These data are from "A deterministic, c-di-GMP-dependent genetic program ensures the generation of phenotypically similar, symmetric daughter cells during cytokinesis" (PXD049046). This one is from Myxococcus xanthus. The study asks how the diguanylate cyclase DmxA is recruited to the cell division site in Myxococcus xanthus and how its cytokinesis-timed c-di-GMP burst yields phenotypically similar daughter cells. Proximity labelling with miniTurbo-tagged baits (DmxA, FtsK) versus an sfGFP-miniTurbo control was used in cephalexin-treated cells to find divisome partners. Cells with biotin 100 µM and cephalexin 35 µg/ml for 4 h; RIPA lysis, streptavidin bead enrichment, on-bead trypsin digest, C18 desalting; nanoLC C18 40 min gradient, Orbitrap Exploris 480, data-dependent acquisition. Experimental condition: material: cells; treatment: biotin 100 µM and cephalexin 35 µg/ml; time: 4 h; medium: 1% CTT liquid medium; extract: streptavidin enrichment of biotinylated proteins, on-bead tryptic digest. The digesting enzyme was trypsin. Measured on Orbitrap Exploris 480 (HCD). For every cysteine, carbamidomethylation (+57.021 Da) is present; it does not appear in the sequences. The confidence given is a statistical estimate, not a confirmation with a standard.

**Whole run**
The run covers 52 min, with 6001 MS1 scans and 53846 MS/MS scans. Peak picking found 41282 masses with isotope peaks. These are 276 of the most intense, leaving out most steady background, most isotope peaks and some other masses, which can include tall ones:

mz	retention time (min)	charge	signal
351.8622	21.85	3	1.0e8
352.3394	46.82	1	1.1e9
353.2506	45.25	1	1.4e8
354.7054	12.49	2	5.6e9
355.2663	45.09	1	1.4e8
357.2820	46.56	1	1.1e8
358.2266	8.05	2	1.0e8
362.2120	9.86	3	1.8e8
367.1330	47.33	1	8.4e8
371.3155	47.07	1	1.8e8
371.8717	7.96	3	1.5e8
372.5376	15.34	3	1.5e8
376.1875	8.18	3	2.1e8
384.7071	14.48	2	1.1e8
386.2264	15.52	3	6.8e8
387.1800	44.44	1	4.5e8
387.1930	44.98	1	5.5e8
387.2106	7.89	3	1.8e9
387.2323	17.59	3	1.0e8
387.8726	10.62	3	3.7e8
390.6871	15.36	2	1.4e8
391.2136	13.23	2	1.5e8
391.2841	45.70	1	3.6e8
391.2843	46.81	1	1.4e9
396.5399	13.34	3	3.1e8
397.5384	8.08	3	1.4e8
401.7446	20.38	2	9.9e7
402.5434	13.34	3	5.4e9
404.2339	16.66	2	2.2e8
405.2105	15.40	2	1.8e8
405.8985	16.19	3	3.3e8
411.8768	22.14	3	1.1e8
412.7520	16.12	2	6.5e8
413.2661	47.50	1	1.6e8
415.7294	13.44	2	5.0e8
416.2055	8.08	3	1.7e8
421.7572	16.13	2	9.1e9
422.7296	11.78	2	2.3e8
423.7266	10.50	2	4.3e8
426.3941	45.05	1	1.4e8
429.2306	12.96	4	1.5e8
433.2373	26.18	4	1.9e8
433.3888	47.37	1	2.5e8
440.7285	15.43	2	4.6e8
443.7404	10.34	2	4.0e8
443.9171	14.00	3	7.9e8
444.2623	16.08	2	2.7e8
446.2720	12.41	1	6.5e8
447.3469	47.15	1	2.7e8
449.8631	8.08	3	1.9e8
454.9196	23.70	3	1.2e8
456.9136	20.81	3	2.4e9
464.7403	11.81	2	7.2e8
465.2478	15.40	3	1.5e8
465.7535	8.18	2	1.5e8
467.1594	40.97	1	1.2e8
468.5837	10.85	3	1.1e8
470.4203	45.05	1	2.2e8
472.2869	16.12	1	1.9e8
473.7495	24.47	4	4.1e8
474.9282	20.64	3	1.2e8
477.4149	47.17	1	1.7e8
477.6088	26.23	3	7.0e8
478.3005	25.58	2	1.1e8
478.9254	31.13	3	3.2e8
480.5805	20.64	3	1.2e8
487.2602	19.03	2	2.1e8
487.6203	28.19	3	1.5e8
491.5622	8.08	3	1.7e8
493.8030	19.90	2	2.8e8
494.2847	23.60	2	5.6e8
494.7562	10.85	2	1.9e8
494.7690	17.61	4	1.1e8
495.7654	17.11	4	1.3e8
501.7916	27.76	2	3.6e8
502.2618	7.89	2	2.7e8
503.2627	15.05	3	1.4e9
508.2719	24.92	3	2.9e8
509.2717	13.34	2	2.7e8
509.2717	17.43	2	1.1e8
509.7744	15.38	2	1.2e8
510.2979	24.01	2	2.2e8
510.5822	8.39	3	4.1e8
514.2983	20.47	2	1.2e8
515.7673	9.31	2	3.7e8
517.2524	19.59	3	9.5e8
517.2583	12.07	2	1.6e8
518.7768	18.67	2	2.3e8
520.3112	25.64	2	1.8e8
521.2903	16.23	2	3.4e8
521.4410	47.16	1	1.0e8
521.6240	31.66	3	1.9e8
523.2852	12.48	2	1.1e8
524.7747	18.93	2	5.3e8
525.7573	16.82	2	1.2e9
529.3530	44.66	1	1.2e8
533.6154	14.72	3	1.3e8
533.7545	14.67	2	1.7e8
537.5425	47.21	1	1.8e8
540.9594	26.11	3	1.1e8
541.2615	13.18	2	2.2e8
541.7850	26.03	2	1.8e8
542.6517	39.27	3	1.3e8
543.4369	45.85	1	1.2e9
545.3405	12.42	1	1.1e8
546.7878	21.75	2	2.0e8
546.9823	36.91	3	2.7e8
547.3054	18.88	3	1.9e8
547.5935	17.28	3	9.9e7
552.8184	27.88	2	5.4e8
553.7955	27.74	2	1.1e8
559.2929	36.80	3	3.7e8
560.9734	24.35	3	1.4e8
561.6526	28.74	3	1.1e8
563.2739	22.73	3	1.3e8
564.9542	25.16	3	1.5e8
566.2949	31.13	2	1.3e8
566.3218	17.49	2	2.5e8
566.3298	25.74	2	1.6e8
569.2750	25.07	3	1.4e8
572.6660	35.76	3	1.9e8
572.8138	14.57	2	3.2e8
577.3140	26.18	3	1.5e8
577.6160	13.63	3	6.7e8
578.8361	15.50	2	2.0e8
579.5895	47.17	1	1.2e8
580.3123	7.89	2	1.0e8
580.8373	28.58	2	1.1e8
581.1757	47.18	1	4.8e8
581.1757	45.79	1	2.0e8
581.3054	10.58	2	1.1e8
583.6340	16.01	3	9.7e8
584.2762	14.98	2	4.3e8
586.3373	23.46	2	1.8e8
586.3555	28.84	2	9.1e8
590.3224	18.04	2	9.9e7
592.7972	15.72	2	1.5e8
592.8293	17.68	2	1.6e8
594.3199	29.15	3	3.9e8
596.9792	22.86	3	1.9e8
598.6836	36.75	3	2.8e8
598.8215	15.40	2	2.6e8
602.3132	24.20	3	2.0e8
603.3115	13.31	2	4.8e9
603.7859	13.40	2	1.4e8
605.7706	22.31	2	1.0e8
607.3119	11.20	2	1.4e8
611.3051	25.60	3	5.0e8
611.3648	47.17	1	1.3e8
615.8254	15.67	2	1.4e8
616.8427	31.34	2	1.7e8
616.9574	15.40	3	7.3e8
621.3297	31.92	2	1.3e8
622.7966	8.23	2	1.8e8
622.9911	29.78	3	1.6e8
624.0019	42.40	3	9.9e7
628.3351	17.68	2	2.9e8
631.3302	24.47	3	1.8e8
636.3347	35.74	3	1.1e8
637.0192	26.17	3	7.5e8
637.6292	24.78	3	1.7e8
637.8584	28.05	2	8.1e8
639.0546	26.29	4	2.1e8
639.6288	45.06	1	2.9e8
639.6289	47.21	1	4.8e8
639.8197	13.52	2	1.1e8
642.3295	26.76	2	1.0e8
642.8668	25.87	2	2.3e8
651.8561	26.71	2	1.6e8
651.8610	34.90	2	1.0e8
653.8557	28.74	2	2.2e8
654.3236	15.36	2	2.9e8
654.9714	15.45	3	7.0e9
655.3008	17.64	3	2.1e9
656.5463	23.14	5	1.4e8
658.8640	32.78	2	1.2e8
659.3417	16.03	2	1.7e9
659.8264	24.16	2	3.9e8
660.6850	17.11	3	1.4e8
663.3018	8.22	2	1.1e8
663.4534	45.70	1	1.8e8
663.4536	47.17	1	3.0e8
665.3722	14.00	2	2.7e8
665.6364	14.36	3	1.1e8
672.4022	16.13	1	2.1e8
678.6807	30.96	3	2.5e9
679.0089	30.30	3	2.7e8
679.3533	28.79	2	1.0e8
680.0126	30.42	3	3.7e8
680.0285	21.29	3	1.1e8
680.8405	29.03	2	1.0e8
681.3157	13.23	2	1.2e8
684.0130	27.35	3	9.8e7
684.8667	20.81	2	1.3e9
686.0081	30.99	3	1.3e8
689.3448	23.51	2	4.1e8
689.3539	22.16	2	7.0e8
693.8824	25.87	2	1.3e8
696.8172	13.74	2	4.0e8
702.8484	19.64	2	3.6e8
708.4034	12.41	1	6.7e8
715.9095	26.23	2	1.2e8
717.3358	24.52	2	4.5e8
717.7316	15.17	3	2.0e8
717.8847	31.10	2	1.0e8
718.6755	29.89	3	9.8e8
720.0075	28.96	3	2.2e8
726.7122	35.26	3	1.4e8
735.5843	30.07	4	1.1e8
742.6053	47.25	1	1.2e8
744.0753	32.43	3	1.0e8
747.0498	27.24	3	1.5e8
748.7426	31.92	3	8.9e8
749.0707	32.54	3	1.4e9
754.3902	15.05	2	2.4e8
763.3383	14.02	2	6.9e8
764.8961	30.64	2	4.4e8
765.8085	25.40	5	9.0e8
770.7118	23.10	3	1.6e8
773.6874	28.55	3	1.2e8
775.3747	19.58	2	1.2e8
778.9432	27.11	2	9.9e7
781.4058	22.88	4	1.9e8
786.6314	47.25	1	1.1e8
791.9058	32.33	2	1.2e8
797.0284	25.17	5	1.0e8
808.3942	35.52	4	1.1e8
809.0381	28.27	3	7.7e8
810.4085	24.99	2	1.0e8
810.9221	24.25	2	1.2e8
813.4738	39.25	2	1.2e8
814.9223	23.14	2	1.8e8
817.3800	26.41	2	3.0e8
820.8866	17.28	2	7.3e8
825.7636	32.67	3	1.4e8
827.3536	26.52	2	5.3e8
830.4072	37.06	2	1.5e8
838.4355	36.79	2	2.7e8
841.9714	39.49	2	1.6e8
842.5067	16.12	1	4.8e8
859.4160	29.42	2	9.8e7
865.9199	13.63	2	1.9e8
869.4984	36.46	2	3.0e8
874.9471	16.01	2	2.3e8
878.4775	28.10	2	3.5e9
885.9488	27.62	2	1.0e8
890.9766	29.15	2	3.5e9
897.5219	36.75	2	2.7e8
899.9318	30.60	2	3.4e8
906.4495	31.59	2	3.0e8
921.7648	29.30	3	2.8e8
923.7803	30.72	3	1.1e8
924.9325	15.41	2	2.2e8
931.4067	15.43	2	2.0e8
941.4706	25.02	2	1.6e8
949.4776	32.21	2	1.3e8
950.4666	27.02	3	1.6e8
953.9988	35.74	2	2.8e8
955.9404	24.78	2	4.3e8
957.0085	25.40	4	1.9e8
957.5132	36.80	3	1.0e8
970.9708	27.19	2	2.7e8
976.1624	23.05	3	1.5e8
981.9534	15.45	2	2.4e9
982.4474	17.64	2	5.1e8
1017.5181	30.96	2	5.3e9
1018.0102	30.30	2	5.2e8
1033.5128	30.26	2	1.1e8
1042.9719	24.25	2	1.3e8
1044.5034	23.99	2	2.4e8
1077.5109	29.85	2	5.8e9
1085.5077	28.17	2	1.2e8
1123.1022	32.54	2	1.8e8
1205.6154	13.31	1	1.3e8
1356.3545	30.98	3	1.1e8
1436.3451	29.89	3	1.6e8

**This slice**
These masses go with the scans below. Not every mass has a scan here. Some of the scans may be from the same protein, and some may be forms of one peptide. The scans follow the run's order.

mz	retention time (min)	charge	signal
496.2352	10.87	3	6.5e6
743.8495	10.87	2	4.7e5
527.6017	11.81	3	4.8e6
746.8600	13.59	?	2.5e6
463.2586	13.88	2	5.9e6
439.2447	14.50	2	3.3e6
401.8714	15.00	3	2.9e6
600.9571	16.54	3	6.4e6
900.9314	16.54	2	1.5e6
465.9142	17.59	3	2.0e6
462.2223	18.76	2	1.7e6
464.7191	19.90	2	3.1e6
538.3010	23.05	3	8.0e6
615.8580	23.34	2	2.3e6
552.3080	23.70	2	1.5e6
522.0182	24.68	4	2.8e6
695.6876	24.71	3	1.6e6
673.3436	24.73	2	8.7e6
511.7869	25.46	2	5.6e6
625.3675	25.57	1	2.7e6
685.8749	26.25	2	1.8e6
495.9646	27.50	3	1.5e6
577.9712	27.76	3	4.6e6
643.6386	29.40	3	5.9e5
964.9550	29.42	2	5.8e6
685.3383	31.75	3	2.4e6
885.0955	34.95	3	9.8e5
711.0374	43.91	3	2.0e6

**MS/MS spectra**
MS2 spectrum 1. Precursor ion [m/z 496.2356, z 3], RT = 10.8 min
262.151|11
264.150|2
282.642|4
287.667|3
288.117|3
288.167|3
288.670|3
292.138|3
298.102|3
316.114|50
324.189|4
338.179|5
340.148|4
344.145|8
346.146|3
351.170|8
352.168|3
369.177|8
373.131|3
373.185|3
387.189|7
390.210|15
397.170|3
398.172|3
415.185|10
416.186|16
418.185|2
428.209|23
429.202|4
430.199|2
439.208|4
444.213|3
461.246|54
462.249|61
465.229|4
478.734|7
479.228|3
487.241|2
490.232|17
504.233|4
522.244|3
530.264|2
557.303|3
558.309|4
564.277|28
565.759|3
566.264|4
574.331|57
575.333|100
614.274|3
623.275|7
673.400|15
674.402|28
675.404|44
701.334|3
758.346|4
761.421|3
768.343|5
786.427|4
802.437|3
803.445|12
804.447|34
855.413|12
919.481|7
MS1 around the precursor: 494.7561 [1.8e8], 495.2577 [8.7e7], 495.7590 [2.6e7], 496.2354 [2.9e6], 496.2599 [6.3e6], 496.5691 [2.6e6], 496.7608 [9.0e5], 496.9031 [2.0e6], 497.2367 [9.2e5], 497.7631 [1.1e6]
Fragment assignments:
m/z 282.642: y4++
m/z 338.179: y2+
m/z 340.148: b3-NH3+
m/z 351.170: y5++
m/z 428.209: y7++
m/z 444.213: b4+
m/z 478.734: y8++
m/z 490.232: prec-H2O+++
m/z 522.244: y9++
m/z 564.277: y4+
m/z 565.759: y10++
m/z 566.264: b11-H2O++
m/z 614.274: b6-H2O+
m/z 623.275: y11++
m/z 701.334: y5+
m/z 758.346: y6+
m/z 768.343: b8-H2O+
m/z 855.413: y7+
Proposed peptides:
1. QLDSSTPGHPEYR	high, 99%
Looks chimeric with: ADEVLAQSR, 2+, precursor 494.76. Ions: y2+ 262.151, b3+ 316.114, y3+ 390.210, y4+ 461.246, y5+ 574.331, y6+ 673.400, y7+ 802.437

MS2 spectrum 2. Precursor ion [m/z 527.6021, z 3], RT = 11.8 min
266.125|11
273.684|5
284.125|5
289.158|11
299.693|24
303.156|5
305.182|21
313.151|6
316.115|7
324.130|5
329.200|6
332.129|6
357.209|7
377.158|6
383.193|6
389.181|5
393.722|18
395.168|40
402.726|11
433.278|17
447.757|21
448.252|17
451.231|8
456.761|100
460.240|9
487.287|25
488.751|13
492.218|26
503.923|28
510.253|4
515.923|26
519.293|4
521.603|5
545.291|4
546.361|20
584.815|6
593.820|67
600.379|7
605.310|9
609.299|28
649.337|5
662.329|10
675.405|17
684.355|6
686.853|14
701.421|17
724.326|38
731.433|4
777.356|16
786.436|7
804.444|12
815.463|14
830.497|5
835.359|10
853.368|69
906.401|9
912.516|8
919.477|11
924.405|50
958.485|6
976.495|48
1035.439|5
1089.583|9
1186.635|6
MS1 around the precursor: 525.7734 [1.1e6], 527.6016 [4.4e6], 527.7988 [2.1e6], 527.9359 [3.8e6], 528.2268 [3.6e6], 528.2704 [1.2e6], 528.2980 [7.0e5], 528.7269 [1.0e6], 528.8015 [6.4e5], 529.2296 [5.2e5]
Fragment assignments:
m/z 266.125: b3+
m/z 273.684: y5++
m/z 284.125: int(GEP)
m/z 303.156: b6++
m/z 305.182: y3+
m/z 324.130: int(HGE)
m/z 329.200: y6-H2O++
m/z 377.158: b4-H2O+
m/z 383.193: int(PLGD)
m/z 389.181: b8++
m/z 393.722: y7-H2O++
m/z 395.168: b4+
m/z 402.726: y7++
m/z 433.278: y4+
m/z 451.231: y8-H2O++
m/z 460.240: y8++
m/z 488.751: y9++
m/z 492.218: b5+
m/z 503.923: y14+++
m/z 521.603: prec-H2O+++
m/z 545.291: y10++
m/z 546.361: y5+
m/z 584.815: y11-H2O++
m/z 593.820: y11++
m/z 605.310: b6+
m/z 649.337: y12-H2O++
m/z 662.329: b7+
m/z 675.405: y6+
m/z 686.853: y13++
m/z 777.356: b8+
m/z 786.436: y7-H2O+
m/z 804.444: y7+
m/z 906.401: b9+
m/z 919.477: y8+
m/z 958.485: y9-H2O+
m/z 976.495: y9+
m/z 1035.439: b10+
m/z 1089.583: y10+
m/z 1186.635: y11+
Proposed peptides:
1. AHGEPLGDEEIKGTK	high, 99%
Looks chimeric with: MAEDGTFER, 2+, precursor 528.23. Ions: b3+ 332.129, y5+ 609.299, y6+ 724.326, y7+ 853.368, y8+ 924.405

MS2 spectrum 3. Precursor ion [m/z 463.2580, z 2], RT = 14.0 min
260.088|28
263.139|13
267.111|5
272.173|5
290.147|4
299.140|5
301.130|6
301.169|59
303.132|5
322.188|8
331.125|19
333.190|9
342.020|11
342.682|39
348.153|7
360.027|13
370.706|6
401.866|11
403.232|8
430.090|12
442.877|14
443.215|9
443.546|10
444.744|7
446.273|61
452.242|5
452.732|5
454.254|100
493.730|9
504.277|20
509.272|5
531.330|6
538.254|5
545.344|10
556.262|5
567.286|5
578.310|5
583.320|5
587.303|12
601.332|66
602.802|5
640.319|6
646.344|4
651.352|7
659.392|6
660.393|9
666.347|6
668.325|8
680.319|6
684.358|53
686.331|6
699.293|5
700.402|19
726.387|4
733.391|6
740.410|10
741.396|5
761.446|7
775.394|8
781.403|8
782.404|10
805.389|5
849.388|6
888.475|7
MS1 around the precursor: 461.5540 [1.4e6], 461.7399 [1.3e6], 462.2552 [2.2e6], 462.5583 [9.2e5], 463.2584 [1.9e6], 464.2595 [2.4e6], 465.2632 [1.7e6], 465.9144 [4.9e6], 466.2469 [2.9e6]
Fragment assignments:
m/z 290.147: y2+
m/z 301.169: y5++
m/z 403.232: y3+
m/z 454.254: prec-H2O++
m/z 504.277: y4+
m/z 583.320: y5-H2O+
m/z 601.332: y5+
m/z 700.402: y6+
m/z 733.391: b7-H2O+
Proposed peptides:
1. QPVPTLDR	high, 99%

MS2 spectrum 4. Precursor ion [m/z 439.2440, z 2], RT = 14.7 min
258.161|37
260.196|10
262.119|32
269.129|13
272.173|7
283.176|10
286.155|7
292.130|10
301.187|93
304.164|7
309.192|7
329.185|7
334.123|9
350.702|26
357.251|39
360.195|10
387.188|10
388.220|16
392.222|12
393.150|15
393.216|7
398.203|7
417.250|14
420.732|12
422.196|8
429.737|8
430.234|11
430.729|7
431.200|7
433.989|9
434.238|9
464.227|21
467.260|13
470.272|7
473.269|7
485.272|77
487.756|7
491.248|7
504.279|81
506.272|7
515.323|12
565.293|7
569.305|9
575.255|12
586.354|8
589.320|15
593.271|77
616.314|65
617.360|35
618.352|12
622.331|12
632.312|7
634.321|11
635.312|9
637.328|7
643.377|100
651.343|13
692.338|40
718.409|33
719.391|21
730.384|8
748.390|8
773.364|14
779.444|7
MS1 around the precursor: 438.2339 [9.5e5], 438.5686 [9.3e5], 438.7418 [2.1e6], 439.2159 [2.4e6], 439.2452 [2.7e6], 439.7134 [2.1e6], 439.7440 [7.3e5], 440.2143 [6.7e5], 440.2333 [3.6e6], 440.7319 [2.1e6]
Fragment assignments:
m/z 258.161: y5++
m/z 260.196: y2+
m/z 292.130: b3+
m/z 357.251: y3+
m/z 430.234: prec-H2O++
m/z 430.729: prec-NH3++
m/z 515.323: y5+
m/z 586.354: y6+
m/z 643.377: y7+
Proposed peptides:
1. SFGASAPIK	low, 50%
2. SFGASAPLK	low, 50%
Looks chimeric with: NFMPSPGK, 2+, precursor 439.21. Ions: b2+ 262.119, y3+ 301.187, y4+ 388.220, y5+ 485.272, y6+ 616.314

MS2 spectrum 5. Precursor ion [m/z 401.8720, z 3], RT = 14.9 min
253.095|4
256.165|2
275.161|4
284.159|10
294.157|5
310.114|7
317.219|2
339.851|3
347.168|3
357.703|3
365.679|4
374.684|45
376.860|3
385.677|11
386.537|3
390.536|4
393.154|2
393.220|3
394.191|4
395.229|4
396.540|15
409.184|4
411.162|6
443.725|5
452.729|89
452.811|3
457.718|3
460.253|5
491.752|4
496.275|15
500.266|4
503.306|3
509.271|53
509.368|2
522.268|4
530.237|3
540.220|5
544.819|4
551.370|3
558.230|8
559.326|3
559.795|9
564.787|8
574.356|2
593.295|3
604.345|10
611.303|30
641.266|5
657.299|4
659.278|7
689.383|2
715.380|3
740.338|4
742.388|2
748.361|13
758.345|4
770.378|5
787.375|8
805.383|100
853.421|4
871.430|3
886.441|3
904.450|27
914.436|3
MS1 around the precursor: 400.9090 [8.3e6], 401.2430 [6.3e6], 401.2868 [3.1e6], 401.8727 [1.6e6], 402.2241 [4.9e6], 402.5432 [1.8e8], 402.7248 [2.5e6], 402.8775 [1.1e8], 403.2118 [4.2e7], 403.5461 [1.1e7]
Fragment assignments:
m/z 339.851: y9+++
m/z 443.725: y8-H2O++
m/z 452.729: y8++
m/z 500.266: y9-H2O++
m/z 509.271: y9++
m/z 787.375: b8+
m/z 886.441: y8-H2O+
m/z 904.450: y8+
Proposed peptides:
1. EGLMEGLGELR	low, 50%
Looks chimeric with: STLVGHDTFTK, 3+, precursor 402.54. Ions: y3+ 395.229, y4+ 496.275, y5+ 611.303, y6+ 748.361, y7+ 805.383

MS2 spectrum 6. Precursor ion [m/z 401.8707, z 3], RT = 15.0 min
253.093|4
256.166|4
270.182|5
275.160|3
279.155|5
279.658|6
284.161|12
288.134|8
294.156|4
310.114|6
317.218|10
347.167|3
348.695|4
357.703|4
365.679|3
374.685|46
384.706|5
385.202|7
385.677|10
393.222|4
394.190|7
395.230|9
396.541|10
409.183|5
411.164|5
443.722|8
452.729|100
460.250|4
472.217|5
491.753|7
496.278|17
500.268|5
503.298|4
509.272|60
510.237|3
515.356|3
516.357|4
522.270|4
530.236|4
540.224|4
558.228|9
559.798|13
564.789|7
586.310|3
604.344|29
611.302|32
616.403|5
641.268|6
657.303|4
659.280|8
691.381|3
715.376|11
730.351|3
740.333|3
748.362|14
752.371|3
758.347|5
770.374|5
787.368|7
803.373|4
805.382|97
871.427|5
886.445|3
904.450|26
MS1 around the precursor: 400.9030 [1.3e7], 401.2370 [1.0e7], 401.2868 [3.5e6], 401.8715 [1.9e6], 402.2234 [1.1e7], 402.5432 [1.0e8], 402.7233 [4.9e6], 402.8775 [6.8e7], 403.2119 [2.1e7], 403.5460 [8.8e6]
Fragment assignments:
m/z 443.722: y8-H2O++
m/z 452.729: y8++
m/z 500.268: y9-H2O++
m/z 509.272: y9++
m/z 730.351: b7+
m/z 787.368: b8+
m/z 886.445: y8-H2O+
m/z 904.450: y8+
Proposed peptides:
1. EGLMEGLGELR	very low, 30%
Looks chimeric with: STLVGHDTFTK, 3+, precursor 402.54. Ions: y3+ 395.230, y4+ 496.278, y5+ 611.302, y6+ 748.362, y7+ 805.382

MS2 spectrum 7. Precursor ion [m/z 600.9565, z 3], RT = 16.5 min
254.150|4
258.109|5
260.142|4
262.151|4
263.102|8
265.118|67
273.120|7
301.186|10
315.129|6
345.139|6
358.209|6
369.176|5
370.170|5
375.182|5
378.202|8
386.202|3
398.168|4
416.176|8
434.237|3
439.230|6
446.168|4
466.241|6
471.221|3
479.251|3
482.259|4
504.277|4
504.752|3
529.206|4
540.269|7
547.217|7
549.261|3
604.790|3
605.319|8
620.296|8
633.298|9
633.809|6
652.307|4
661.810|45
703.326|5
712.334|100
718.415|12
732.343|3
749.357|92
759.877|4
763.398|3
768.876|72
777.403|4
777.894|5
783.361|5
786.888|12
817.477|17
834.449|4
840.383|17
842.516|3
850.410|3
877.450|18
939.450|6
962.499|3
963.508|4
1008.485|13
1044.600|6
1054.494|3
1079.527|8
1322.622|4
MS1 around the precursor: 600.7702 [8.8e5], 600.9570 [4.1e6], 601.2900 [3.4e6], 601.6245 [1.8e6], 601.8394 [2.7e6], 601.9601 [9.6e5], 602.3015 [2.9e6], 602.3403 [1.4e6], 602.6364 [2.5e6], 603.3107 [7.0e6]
Fragment assignments:
m/z 258.109: int(GEA)
m/z 260.142: int(MK)
m/z 265.118: b2+
m/z 315.129: int(GGEA)
m/z 345.139: int(TGGE)
m/z 375.182: y7++
m/z 378.202: b3+
m/z 439.230: y8++
m/z 466.241: y4+
m/z 479.251: b4+
m/z 504.752: y9++
m/z 540.269: y10++
m/z 604.790: y11++
m/z 633.298: y12++
m/z 652.307: y6+
m/z 661.810: y13++
m/z 703.326: y14-H2O++
m/z 712.334: y14++
m/z 749.357: y7+
m/z 759.877: y15-H2O++
m/z 768.876: y15++
m/z 850.410: y16++
m/z 877.450: y8+
m/z 1008.485: y9+
m/z 1079.527: y10+
m/z 1322.622: y13+
Proposed peptides:
1. TYITGGEAMKPGEYAGR	high, 99%
Looks chimeric with: SAGGIVLTGTAAGK, 2+, precursor 601.84. Ions: b4+ 273.120, b5+ 386.202, y6+ 504.277, y9+ 817.477, y12+ 1044.600

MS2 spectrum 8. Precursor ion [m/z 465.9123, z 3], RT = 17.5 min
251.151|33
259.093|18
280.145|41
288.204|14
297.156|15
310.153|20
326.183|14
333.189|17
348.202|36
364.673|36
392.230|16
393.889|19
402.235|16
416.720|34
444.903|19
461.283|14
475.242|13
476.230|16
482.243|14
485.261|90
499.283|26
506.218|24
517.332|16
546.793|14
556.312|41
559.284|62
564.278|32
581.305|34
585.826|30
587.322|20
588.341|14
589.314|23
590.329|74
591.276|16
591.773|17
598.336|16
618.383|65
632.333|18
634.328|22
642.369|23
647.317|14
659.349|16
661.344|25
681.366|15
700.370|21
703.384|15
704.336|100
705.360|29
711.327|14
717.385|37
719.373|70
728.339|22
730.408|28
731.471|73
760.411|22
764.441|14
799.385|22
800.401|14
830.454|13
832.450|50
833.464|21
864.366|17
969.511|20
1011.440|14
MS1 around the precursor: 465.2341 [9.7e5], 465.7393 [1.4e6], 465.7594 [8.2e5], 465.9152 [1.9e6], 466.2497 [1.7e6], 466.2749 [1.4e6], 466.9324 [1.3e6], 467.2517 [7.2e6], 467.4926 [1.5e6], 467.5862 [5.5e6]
Fragment assignments:
m/z 348.202: int(PIH)
m/z 393.889: y11+++
m/z 402.235: y4+
m/z 485.261: y9++
m/z 499.283: y5+
m/z 556.312: y6+
m/z 564.278: b5+
m/z 590.329: y11++
m/z 659.349: b6-H2O+
m/z 681.366: int(PIHLYG)
m/z 719.373: y7+
m/z 832.450: y8+
m/z 969.511: y9+
Proposed peptides:
1. SEPIHLYGPPSAK	high, 99%
Looks chimeric with: GPAAANVM(+15.99)AI, 2+, precursor 465.74. Ions: b4+ 297.156, b7+ 581.305, y7+ 705.360, b8+ 728.339

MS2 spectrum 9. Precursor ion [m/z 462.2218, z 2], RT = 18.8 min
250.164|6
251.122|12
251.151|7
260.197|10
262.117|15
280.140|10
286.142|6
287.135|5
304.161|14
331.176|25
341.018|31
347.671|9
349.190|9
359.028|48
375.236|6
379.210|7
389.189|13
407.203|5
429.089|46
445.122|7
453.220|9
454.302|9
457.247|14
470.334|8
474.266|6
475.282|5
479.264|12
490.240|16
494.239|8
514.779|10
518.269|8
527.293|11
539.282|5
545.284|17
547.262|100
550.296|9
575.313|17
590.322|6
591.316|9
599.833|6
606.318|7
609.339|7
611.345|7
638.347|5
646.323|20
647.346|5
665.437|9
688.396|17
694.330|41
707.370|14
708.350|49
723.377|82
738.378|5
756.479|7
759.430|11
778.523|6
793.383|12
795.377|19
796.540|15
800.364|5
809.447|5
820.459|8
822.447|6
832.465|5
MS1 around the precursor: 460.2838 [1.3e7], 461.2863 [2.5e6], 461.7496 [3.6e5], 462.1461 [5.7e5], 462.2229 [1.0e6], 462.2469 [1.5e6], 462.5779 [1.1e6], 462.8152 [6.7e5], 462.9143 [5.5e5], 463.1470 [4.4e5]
Fragment assignments:
m/z 287.135: y2-NH3+
m/z 304.161: y2+
m/z 347.671: y5++
m/z 389.189: y6-H2O++
m/z 453.220: prec-H2O++
m/z 490.240: y3+
m/z 547.262: y4+
m/z 694.330: y5+
m/z 795.377: y6+
Proposed peptides:
1. GATFGWER	high, 99%

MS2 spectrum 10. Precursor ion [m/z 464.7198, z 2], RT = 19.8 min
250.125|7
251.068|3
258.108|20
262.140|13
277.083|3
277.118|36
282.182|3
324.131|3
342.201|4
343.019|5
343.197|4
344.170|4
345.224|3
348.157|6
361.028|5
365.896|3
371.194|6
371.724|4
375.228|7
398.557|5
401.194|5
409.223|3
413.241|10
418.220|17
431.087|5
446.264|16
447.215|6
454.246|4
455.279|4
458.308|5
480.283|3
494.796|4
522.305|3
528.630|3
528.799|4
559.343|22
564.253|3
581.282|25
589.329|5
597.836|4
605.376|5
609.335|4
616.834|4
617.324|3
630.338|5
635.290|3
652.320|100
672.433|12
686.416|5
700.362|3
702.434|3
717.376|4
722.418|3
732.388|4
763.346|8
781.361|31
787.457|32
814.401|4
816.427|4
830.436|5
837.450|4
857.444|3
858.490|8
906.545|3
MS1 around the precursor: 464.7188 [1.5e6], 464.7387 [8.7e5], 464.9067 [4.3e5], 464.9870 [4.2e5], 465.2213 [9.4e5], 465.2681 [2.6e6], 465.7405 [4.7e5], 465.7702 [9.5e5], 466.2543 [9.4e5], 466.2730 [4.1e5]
Fragment assignments:
m/z 277.118: b2+
m/z 344.170: y2-NH3+
m/z 348.157: b3+
m/z 401.194: y3-NH3+
m/z 418.220: y3+
m/z 564.253: y4-NH3+
m/z 581.282: y4+
m/z 635.290: y5-NH3+
m/z 652.320: y5+
m/z 763.346: y6-H2O+
m/z 781.361: y6+
Proposed peptides:
1. FEAYGWR	high, 98%
Looks chimeric with: AADLIALDK, 2+, precursor 465.27. Ions: b3+ 258.108, y2+ 262.140, b4+ 371.194, y4+ 446.264, y5+ 559.343, y6+ 672.433, y7+ 787.457, y8+ 858.490

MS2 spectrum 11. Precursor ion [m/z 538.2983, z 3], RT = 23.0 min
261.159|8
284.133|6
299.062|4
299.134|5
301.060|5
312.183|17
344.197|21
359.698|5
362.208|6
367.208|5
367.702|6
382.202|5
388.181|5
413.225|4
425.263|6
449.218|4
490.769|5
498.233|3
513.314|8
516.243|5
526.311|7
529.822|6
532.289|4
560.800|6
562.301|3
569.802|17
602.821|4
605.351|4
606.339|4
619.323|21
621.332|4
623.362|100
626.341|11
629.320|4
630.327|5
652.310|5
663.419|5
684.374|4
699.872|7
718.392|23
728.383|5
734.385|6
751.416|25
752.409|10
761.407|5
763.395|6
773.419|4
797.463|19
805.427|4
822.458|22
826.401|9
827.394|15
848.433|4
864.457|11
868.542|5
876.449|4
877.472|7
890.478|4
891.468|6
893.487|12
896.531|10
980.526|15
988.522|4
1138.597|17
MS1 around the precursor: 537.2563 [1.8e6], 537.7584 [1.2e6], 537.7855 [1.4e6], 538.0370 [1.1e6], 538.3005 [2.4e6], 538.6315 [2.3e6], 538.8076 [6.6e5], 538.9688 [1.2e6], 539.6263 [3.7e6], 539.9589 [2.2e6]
Fragment assignments:
m/z 261.159: int(FL)
m/z 312.183: y2+
m/z 344.197: b3-H2O+
m/z 362.208: b3+
m/z 367.208: y6-H2O++
m/z 367.702: y6-NH3++
m/z 425.263: y3+
m/z 490.769: y9++
m/z 526.311: y4+
m/z 532.289: prec-H2O+++
m/z 560.800: y11-H2O++
m/z 569.802: y11++
m/z 605.351: y5-H2O+
m/z 606.339: y5-NH3+
m/z 623.362: y5+
m/z 626.341: y12++
m/z 699.872: y13++
m/z 734.385: y6-NH3+
m/z 751.416: y6+
m/z 773.419: b8-H2O+
m/z 805.427: y7-NH3+
m/z 822.458: y7+
m/z 893.487: y8+
m/z 980.526: y9+
m/z 1138.597: y11+
Proposed peptides:
1. LTFLGTSAAQPTLHR	high, 99%

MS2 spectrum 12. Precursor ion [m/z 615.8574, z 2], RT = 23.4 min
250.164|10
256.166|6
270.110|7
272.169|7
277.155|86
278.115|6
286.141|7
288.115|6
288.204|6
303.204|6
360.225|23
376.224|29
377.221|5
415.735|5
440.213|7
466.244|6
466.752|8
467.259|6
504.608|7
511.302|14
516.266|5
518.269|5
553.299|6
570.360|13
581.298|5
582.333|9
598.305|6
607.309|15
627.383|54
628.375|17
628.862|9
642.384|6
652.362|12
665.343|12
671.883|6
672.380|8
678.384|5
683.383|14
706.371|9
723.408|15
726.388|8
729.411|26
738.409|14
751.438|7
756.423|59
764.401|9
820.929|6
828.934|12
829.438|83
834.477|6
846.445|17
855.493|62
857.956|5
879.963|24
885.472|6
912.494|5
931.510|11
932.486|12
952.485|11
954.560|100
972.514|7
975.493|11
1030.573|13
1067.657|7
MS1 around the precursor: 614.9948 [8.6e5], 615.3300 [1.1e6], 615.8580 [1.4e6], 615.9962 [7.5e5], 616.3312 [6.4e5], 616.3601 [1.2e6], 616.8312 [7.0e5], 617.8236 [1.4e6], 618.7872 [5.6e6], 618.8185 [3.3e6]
Fragment assignments:
m/z 277.155: b2+
m/z 286.141: int(VEG)
m/z 303.204: y3+
m/z 360.225: y4+
m/z 376.224: b3+
m/z 570.360: y6+
m/z 627.383: y7+
m/z 738.409: y8-H2O+
m/z 756.423: y8+
m/z 855.493: y9+
m/z 954.560: y10+
m/z 1067.657: y11+
Proposed peptides:
1. YIVVEGPIGVGK	high, 99%

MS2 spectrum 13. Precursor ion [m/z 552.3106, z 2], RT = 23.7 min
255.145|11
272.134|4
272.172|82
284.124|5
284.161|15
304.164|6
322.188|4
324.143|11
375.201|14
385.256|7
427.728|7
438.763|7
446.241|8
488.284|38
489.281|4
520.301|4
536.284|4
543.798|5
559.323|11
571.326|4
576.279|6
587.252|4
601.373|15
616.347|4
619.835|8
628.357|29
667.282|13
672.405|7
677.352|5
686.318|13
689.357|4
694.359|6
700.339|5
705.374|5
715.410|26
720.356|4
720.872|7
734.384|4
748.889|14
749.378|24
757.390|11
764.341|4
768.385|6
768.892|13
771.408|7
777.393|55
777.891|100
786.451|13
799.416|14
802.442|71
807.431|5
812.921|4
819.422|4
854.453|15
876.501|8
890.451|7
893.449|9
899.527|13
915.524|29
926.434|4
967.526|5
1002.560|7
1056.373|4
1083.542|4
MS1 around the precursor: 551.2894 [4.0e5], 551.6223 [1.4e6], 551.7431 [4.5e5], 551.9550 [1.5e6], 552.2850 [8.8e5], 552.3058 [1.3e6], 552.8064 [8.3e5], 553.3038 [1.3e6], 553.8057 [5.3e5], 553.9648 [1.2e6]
Fragment assignments:
m/z 284.161: b3-H2O+
m/z 304.164: y2+
m/z 375.201: y3+
m/z 488.284: y4+
m/z 543.798: prec-NH3++
m/z 601.373: y5+
m/z 715.410: y6+
m/z 802.442: y7+
m/z 915.524: y8+
m/z 1002.560: y9+
Proposed peptides:
1. TSLSNILAER	fairly high, 90%
Looks chimeric with: VGGSNRDLPEGWIPR, 3+, precursor 551.62. Ions: y2+ 272.172, y3+ 385.256, y5+ 628.357, b7+ 686.318, y7+ 854.453

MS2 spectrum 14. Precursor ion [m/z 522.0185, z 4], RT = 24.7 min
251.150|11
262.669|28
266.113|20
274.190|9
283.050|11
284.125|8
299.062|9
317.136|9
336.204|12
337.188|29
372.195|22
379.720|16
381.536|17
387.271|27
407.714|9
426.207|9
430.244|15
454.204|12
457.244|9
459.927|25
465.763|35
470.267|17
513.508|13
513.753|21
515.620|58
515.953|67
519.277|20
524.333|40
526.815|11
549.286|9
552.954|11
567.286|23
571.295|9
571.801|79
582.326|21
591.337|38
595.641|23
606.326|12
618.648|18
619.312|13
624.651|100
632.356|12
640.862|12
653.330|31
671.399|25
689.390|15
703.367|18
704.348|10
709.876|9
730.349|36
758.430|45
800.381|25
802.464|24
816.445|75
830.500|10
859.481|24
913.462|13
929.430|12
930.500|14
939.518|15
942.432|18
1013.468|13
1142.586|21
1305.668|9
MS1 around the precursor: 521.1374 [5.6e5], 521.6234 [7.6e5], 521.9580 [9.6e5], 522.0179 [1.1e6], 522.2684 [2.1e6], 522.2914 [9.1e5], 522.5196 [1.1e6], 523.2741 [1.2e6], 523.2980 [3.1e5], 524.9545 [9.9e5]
Fragment assignments:
m/z 251.150: int(HL)
m/z 262.669: y4++
m/z 274.190: y2+
m/z 284.125: b3-NH3+
m/z 336.204: y5++
m/z 379.720: y6++
m/z 381.536: y10+++
m/z 387.271: y3+
m/z 430.244: y7++
m/z 457.244: y8-NH3++
m/z 465.763: y8++
m/z 519.277: y13+++
m/z 524.333: y4+
m/z 552.954: y14+++
m/z 571.801: y10++
m/z 595.641: y16+++
m/z 624.651: y17+++
m/z 653.330: y11++
m/z 671.399: y5+
m/z 709.876: y12++
m/z 758.430: y6+
m/z 859.481: y7+
m/z 1142.586: y10+
m/z 1305.668: y11+
Proposed peptides:
1. NVSGATHLYPDATSFHLVR	high, 99%

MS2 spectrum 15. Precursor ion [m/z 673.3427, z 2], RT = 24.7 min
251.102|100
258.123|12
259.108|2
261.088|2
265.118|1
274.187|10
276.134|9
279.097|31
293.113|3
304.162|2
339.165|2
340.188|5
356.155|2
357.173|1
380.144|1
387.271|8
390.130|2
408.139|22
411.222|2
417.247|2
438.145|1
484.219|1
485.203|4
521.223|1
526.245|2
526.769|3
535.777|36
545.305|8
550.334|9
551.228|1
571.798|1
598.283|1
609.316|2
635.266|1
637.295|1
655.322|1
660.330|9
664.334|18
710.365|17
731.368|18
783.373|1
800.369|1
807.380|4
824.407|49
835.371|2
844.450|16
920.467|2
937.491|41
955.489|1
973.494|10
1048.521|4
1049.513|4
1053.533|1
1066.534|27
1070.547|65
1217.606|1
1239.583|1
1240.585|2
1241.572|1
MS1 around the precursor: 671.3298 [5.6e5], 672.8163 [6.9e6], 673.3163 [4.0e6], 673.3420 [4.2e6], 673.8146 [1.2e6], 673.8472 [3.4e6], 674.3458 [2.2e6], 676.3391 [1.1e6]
Fragment assignments:
m/z 258.123: b2-H2O+
m/z 259.108: b2-NH3+
m/z 276.134: b2+
m/z 304.162: y2+
m/z 340.188: int(PEL)
m/z 411.222: int(PELA)
m/z 417.247: y3+
m/z 484.219: b4-H2O+
m/z 485.203: b4-NH3+
m/z 526.769: y9-H2O++
m/z 535.777: y9++
m/z 545.305: y4+
m/z 598.283: b5-NH3+
m/z 609.316: y10++
m/z 660.330: y5+
m/z 664.334: prec-H2O++
m/z 731.368: y6+
m/z 783.373: b7-H2O+
m/z 844.450: y7+
m/z 955.489: y8-H2O+
m/z 973.494: y8+
m/z 1070.547: y9+
m/z 1217.606: y10+
Proposed peptides:
1. QFPELADQLER	high, 99%
Looks chimeric with: DYELNCYLVR, 2+, precursor 672.82. Ions: y2+ 274.187, b2+ 279.097, y3+ 387.271, b3+ 408.139, b4+ 521.223, y4+ 550.334, b5+ 635.266, y5+ 710.365, y6+ 824.407, y7+ 937.491, y8+ 1066.534

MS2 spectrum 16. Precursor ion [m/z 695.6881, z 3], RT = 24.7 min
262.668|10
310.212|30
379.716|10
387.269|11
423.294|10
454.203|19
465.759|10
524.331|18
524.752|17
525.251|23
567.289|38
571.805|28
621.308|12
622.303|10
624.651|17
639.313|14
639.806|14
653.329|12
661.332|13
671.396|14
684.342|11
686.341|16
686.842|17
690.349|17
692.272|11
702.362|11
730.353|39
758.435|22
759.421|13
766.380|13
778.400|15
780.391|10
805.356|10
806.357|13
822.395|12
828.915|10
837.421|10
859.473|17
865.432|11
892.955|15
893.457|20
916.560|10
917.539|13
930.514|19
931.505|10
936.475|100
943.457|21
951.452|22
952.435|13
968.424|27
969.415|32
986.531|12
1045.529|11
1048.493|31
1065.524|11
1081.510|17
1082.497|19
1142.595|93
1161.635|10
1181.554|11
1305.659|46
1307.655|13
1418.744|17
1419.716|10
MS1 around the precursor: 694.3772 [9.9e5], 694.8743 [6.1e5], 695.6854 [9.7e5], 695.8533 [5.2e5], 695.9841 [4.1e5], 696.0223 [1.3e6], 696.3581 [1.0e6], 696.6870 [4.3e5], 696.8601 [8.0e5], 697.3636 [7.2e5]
Same neutral mass as scan 14, at another charge and at about the same time. Recurring here: that scan's y6++, y7+, y8++, y10+, y10++, y11+, y11++ and y17+++.
Fragment assignments:
m/z 262.668: y4++
m/z 379.716: y6++
m/z 387.269: y3+
m/z 465.759: y8++
m/z 524.331: y4+
m/z 571.805: y10++
m/z 624.651: y17+++
m/z 653.329: y11++
m/z 671.396: y5+
m/z 758.435: y6+
m/z 778.400: y13++
m/z 780.391: b8+
m/z 828.915: y14++
m/z 859.473: y7+
m/z 892.955: y16++
m/z 893.457: y16++ 13C
m/z 930.514: y8+
m/z 936.475: y17++
m/z 943.457: b9+
m/z 1045.529: y9+
m/z 1142.595: y10+
m/z 1305.659: y11+
m/z 1418.744: y12+
Proposed peptides:
1. NVSGATHLYPDATSFHLVR	high, 99%
Looks chimeric with: LPVIYICENNR, 2+, precursor 695.86. Ions: b3+ 310.212, b4+ 423.294, y5+ 692.272, y6+ 805.356, y7+ 968.424, y8+ 1081.510

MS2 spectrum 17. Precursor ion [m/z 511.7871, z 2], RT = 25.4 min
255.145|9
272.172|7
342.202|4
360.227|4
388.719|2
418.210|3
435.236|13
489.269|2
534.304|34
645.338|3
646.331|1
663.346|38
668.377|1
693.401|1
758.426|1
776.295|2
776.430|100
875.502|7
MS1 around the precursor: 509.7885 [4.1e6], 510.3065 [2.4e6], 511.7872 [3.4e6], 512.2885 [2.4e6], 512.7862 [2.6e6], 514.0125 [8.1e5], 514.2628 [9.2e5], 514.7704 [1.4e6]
Fragment assignments:
m/z 255.145: y2-NH3+
m/z 272.172: y2+
m/z 342.202: int(VLE)
m/z 360.227: b3+
m/z 388.719: y6++
m/z 418.210: y3-NH3+
m/z 435.236: y3+
m/z 489.269: b4+
m/z 534.304: y4+
m/z 645.338: y5-H2O+
m/z 663.346: y5+
m/z 758.426: y6-H2O+
m/z 776.430: y6+
m/z 875.502: y7+
Proposed peptides:
1. FVLEVYPR	high, 99%

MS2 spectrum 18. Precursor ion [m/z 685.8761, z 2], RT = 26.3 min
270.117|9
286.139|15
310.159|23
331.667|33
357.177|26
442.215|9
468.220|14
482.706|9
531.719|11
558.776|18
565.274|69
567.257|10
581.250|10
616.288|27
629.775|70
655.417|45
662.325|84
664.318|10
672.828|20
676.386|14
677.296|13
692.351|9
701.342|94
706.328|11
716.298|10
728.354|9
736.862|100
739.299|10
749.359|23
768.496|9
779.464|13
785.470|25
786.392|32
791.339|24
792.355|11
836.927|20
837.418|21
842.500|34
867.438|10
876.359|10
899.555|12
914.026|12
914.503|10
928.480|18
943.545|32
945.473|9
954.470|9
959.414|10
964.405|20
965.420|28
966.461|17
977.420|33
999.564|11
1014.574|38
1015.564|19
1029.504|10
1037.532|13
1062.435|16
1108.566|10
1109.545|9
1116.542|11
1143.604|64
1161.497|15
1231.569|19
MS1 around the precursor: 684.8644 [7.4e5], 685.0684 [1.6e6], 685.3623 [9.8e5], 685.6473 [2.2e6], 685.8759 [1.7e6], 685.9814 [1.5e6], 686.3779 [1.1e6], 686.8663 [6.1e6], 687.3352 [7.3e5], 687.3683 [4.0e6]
Fragment assignments:
m/z 357.177: b3+
m/z 785.470: y7+
m/z 842.500: y8+
m/z 943.545: y9+
m/z 1014.574: y10+
m/z 1143.604: y11+
Proposed peptides:
1. NIEATGPVAIVMR	fairly high, 90%

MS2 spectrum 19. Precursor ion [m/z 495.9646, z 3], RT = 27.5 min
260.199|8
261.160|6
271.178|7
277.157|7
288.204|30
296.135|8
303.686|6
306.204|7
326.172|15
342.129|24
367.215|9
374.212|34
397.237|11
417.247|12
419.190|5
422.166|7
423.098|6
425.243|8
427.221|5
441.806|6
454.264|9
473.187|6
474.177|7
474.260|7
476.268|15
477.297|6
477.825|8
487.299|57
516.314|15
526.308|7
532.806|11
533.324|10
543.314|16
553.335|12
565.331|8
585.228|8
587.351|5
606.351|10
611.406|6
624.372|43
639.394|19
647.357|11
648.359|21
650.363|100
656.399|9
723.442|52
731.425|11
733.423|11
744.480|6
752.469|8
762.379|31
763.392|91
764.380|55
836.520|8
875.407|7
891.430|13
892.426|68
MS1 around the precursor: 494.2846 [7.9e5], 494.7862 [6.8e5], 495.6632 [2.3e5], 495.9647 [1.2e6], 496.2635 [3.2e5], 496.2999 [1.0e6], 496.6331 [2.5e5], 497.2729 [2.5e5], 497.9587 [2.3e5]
Fragment assignments:
m/z 303.686: b6-H2O++
m/z 326.172: int(PDL)
m/z 374.212: y3+
m/z 425.243: int(PDLV)
m/z 454.264: int(KPDL)
m/z 487.299: y4+
m/z 624.372: b6+
m/z 650.363: y5+
m/z 723.442: b7+
m/z 836.520: b8+
Proposed peptides:
1. VAKPDLVIYLQAR	fairly high, 95%

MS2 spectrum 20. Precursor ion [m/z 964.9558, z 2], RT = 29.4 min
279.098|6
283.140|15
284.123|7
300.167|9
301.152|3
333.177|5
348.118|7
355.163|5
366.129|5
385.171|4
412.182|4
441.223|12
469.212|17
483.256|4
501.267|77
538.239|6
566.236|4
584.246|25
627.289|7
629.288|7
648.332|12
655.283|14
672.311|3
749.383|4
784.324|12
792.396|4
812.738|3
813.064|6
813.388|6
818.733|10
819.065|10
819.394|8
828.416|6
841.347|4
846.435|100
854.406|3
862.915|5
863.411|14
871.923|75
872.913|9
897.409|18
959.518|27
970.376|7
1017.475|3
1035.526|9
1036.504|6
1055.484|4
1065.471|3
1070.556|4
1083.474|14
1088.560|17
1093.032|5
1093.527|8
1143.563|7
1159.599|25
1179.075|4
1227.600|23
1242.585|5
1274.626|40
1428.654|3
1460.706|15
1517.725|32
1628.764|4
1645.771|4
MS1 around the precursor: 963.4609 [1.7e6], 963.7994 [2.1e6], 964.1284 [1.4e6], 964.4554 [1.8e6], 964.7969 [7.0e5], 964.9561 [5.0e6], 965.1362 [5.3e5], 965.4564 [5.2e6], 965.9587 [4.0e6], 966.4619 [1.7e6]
Fragment assignments:
m/z 283.140: int(PQG)
m/z 284.123: b3+
m/z 333.177: y3+
m/z 355.163: int(PADA)
m/z 412.182: b4+
m/z 483.256: y5-H2O+
m/z 501.267: y5+
m/z 584.246: int(PQGWD)
m/z 627.289: a6+
m/z 648.332: y6+
m/z 655.283: b6+
m/z 749.383: y7+
m/z 841.347: b8+
m/z 846.435: y8+
m/z 862.915: y16-H2O++
m/z 863.411: y16-NH3++
m/z 871.923: y16++
m/z 959.518: y9+
m/z 1055.484: a10+
m/z 1065.471: b10-H2O+
m/z 1070.556: y10-H2O+
m/z 1083.474: b10+
m/z 1088.560: y10+
m/z 1159.599: y11+
m/z 1274.626: y12+
m/z 1428.654: b13+
m/z 1460.706: y13+
m/z 1517.725: y14+
m/z 1628.764: y15-NH3+
m/z 1645.771: y15+
Proposed peptides:
1. DAPQGWDAELPTFPADAK	high, 99%

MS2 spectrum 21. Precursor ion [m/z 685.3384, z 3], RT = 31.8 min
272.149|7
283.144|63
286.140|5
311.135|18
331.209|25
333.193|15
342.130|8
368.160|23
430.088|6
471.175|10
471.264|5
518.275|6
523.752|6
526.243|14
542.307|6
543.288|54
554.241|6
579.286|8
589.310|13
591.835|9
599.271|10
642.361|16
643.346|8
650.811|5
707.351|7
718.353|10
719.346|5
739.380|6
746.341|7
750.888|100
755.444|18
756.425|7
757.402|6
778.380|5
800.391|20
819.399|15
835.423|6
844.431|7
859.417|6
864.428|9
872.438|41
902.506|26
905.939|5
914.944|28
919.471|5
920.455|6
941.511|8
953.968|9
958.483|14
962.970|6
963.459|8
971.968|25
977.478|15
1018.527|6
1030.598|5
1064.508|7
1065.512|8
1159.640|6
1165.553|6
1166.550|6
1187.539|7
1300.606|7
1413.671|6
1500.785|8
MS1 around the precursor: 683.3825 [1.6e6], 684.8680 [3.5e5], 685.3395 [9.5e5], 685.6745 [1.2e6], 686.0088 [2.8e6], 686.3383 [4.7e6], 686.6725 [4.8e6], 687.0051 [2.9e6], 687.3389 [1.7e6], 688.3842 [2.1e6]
Fragment assignments:
m/z 272.149: y5++
m/z 283.144: a2+
m/z 311.135: b2+
m/z 331.209: y3+
m/z 342.130: int(PED)
m/z 368.160: b3+
m/z 471.175: int(PEDE)
m/z 526.243: a4+
m/z 543.288: y5+
m/z 554.241: b4+
m/z 599.271: int(PEDEK)
m/z 642.361: y6+
m/z 750.888: y13++
m/z 755.444: y7+
m/z 835.423: y14-NH3++
m/z 872.438: y15++
m/z 902.506: y8+
m/z 953.968: y16++
m/z 1030.598: y9+
m/z 1159.640: y10+
m/z 1500.785: y13+
Proposed peptides:
1. FYGWPEDEKFLVPDGVR	high, 99%

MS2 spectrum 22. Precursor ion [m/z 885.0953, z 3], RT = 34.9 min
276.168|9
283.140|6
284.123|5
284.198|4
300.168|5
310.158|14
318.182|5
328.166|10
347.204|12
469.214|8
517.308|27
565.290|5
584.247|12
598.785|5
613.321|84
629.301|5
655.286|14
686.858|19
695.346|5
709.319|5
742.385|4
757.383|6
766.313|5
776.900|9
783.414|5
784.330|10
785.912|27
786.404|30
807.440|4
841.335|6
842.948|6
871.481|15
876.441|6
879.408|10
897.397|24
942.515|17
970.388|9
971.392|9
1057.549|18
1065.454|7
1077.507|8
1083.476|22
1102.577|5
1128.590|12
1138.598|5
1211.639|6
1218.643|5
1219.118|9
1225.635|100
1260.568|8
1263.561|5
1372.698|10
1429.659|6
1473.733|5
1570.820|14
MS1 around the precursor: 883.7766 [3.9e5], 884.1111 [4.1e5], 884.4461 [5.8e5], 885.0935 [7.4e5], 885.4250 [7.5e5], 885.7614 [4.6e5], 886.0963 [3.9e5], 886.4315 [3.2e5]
Relative to scan 20, this peptide measures about 724.37 Da heavier. The peaks in common include that scan's b3+, b6+, b8+ and b10+. Shifted by that mass: scan 20's y3+ to 1057.549 (y8+ here), y5+ to 1225.635 (y10+ here), y6+ to 1372.698 (y11+ here), y7+ to 1473.733 (y12+ here), y8+ to 1570.820 (y13+ here).
Fragment assignments:
m/z 276.168: y2+
m/z 283.140: int(PQG)
m/z 284.123: b3+
m/z 347.204: y3+
m/z 517.308: y5+
m/z 584.247: int(PQGWD)
m/z 613.321: y10++
m/z 655.286: b6+
m/z 686.858: y11++
m/z 776.900: y13-H2O++
m/z 785.912: y13++
m/z 841.335: b8+
m/z 871.481: y6+
m/z 879.408: prec-NH3+++
m/z 942.515: y7+
m/z 970.388: b9+
m/z 971.392: b9+ 13C
m/z 1057.549: y8+
m/z 1065.454: b10-H2O+
m/z 1083.476: b10+
m/z 1128.590: y9+
m/z 1225.635: y10+
m/z 1263.561: b12-H2O+
m/z 1372.698: y11+
m/z 1473.733: y12+
m/z 1570.820: y13+
Proposed peptides:
1. DAPQGWDAELPTFPADAK(+226.08)GLATR	fairly high, 90%

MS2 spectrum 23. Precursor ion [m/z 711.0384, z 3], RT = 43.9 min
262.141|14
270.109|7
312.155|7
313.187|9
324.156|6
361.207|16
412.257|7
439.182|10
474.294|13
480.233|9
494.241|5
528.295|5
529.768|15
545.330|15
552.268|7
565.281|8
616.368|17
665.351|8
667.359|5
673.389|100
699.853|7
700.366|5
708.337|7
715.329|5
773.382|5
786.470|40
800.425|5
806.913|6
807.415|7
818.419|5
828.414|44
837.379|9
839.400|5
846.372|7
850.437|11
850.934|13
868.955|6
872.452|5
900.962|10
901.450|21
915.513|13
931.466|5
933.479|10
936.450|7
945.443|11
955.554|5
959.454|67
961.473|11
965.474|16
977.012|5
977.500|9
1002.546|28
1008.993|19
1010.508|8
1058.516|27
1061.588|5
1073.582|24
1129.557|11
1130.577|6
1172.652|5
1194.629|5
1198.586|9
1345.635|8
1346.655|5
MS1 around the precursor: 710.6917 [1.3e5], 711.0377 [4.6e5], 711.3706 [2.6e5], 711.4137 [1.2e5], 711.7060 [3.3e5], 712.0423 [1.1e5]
Fragment assignments:
m/z 262.141: y2+
m/z 313.187: int(LGAA)
m/z 324.156: int(PPE)
m/z 361.207: y3+
m/z 439.182: int(PPED)
m/z 474.294: y4+
m/z 545.330: y5+
m/z 552.268: b5+
m/z 616.368: y6+
m/z 665.351: b6+
m/z 673.389: y7+
m/z 715.329: int(PPEDLY)
m/z 786.470: y8+
m/z 828.414: b7+
m/z 915.513: y9+
m/z 959.454: b8+
m/z 1002.546: y10+
m/z 1058.516: b9+
m/z 1073.582: y11+
m/z 1129.557: b10+
m/z 1172.652: y12+
m/z 1198.586: b11-H2O+
m/z 1345.635: b12+
Proposed peptides:
1. LPPEDLYMVASELGAAIVDK	high, 99%

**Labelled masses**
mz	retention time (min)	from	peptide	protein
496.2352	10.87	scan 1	QLDSSTPGHPEYR	tkt
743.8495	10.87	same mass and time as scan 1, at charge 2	QLDSSTPGHPEYR	tkt
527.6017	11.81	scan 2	AHGEPLGDEEIKGTK	tkt
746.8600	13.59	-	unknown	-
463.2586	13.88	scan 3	QPVPTLDR	tkt
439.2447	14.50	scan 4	SFGASAPIK (I or L uncertain)	tkt
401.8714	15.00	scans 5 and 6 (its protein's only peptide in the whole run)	EGLMEGLGELR (uncertain)	cas3, if the peptide is right (rests on one peptide)
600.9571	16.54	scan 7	TYITGGEAMKPGEYAGR	tkt
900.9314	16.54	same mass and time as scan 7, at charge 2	TYITGGEAMKPGEYAGR	tkt
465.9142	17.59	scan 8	SEPIHLYGPPSAK	rnz
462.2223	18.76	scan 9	GATFGWER	tkt
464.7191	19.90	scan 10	FEAYGWR	tkt
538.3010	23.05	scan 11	LTFLGTSAAQPTLHR	rnz
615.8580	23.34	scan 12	YIVVEGPIGVGK	Deoxyadenosine kinase (A0A4Y6ADQ9)
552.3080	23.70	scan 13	TSLSNILAER	Deoxyadenosine kinase (A0A4Y6ADQ9)
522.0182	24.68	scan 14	NVSGATHLYPDATSFHLVR	hisC
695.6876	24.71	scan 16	NVSGATHLYPDATSFHLVR	hisC
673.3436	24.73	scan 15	QFPELADQLER	tkt
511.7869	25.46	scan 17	FVLEVYPR	Uncharacterized protein (A0AAE6G802)
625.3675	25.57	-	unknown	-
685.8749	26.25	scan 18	NIEATGPVAIVMR	pyrB
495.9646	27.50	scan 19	VAKPDLVIYLQAR	Deoxyadenosine kinase (A0A4Y6ADQ9)
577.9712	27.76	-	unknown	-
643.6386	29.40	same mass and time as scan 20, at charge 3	DAPQGWDAELPTFPADAK	tkt
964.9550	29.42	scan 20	DAPQGWDAELPTFPADAK	tkt
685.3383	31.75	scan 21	FYGWPEDEKFLVPDGVR	tkt
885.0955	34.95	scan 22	DAPQGWDAELPTFPADAK(+226.08)GLATR	tkt
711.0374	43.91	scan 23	LPPEDLYMVASELGAAIVDK	Uncharacterized protein (A0AAE6G802)

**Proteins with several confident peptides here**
- Scans 1, 2, 3, 4, 7, 9, 10, 15, 20, 21 and 22: 11 peptides of Transketolase (tkt, Q1CVV7). These scans cover residues 108-120, 221-227, 276-290, 292-308, 336-346, 351-373, 403-419, 536-543, 631-638 and 651-659 of its 687 residues.
- Scans 8 and 11: 2 peptides of Ribonuclease Z (rnz, Q1DEJ2). These scans cover residues 6-20 and 84-96 of its 307 residues.
- Scans 12, 13 and 19: 3 peptides of Deoxyadenosine kinase (BHS09_09785, A0A4Y6ADQ9). These scans cover residues 5-26 and 117-129 of its 214 residues.
- Scans 17 and 23: 2 peptides of Uncharacterized protein (BHS09_29950, A0AAE6G802). These scans cover residues 48-55 and 74-93 of its 204 residues.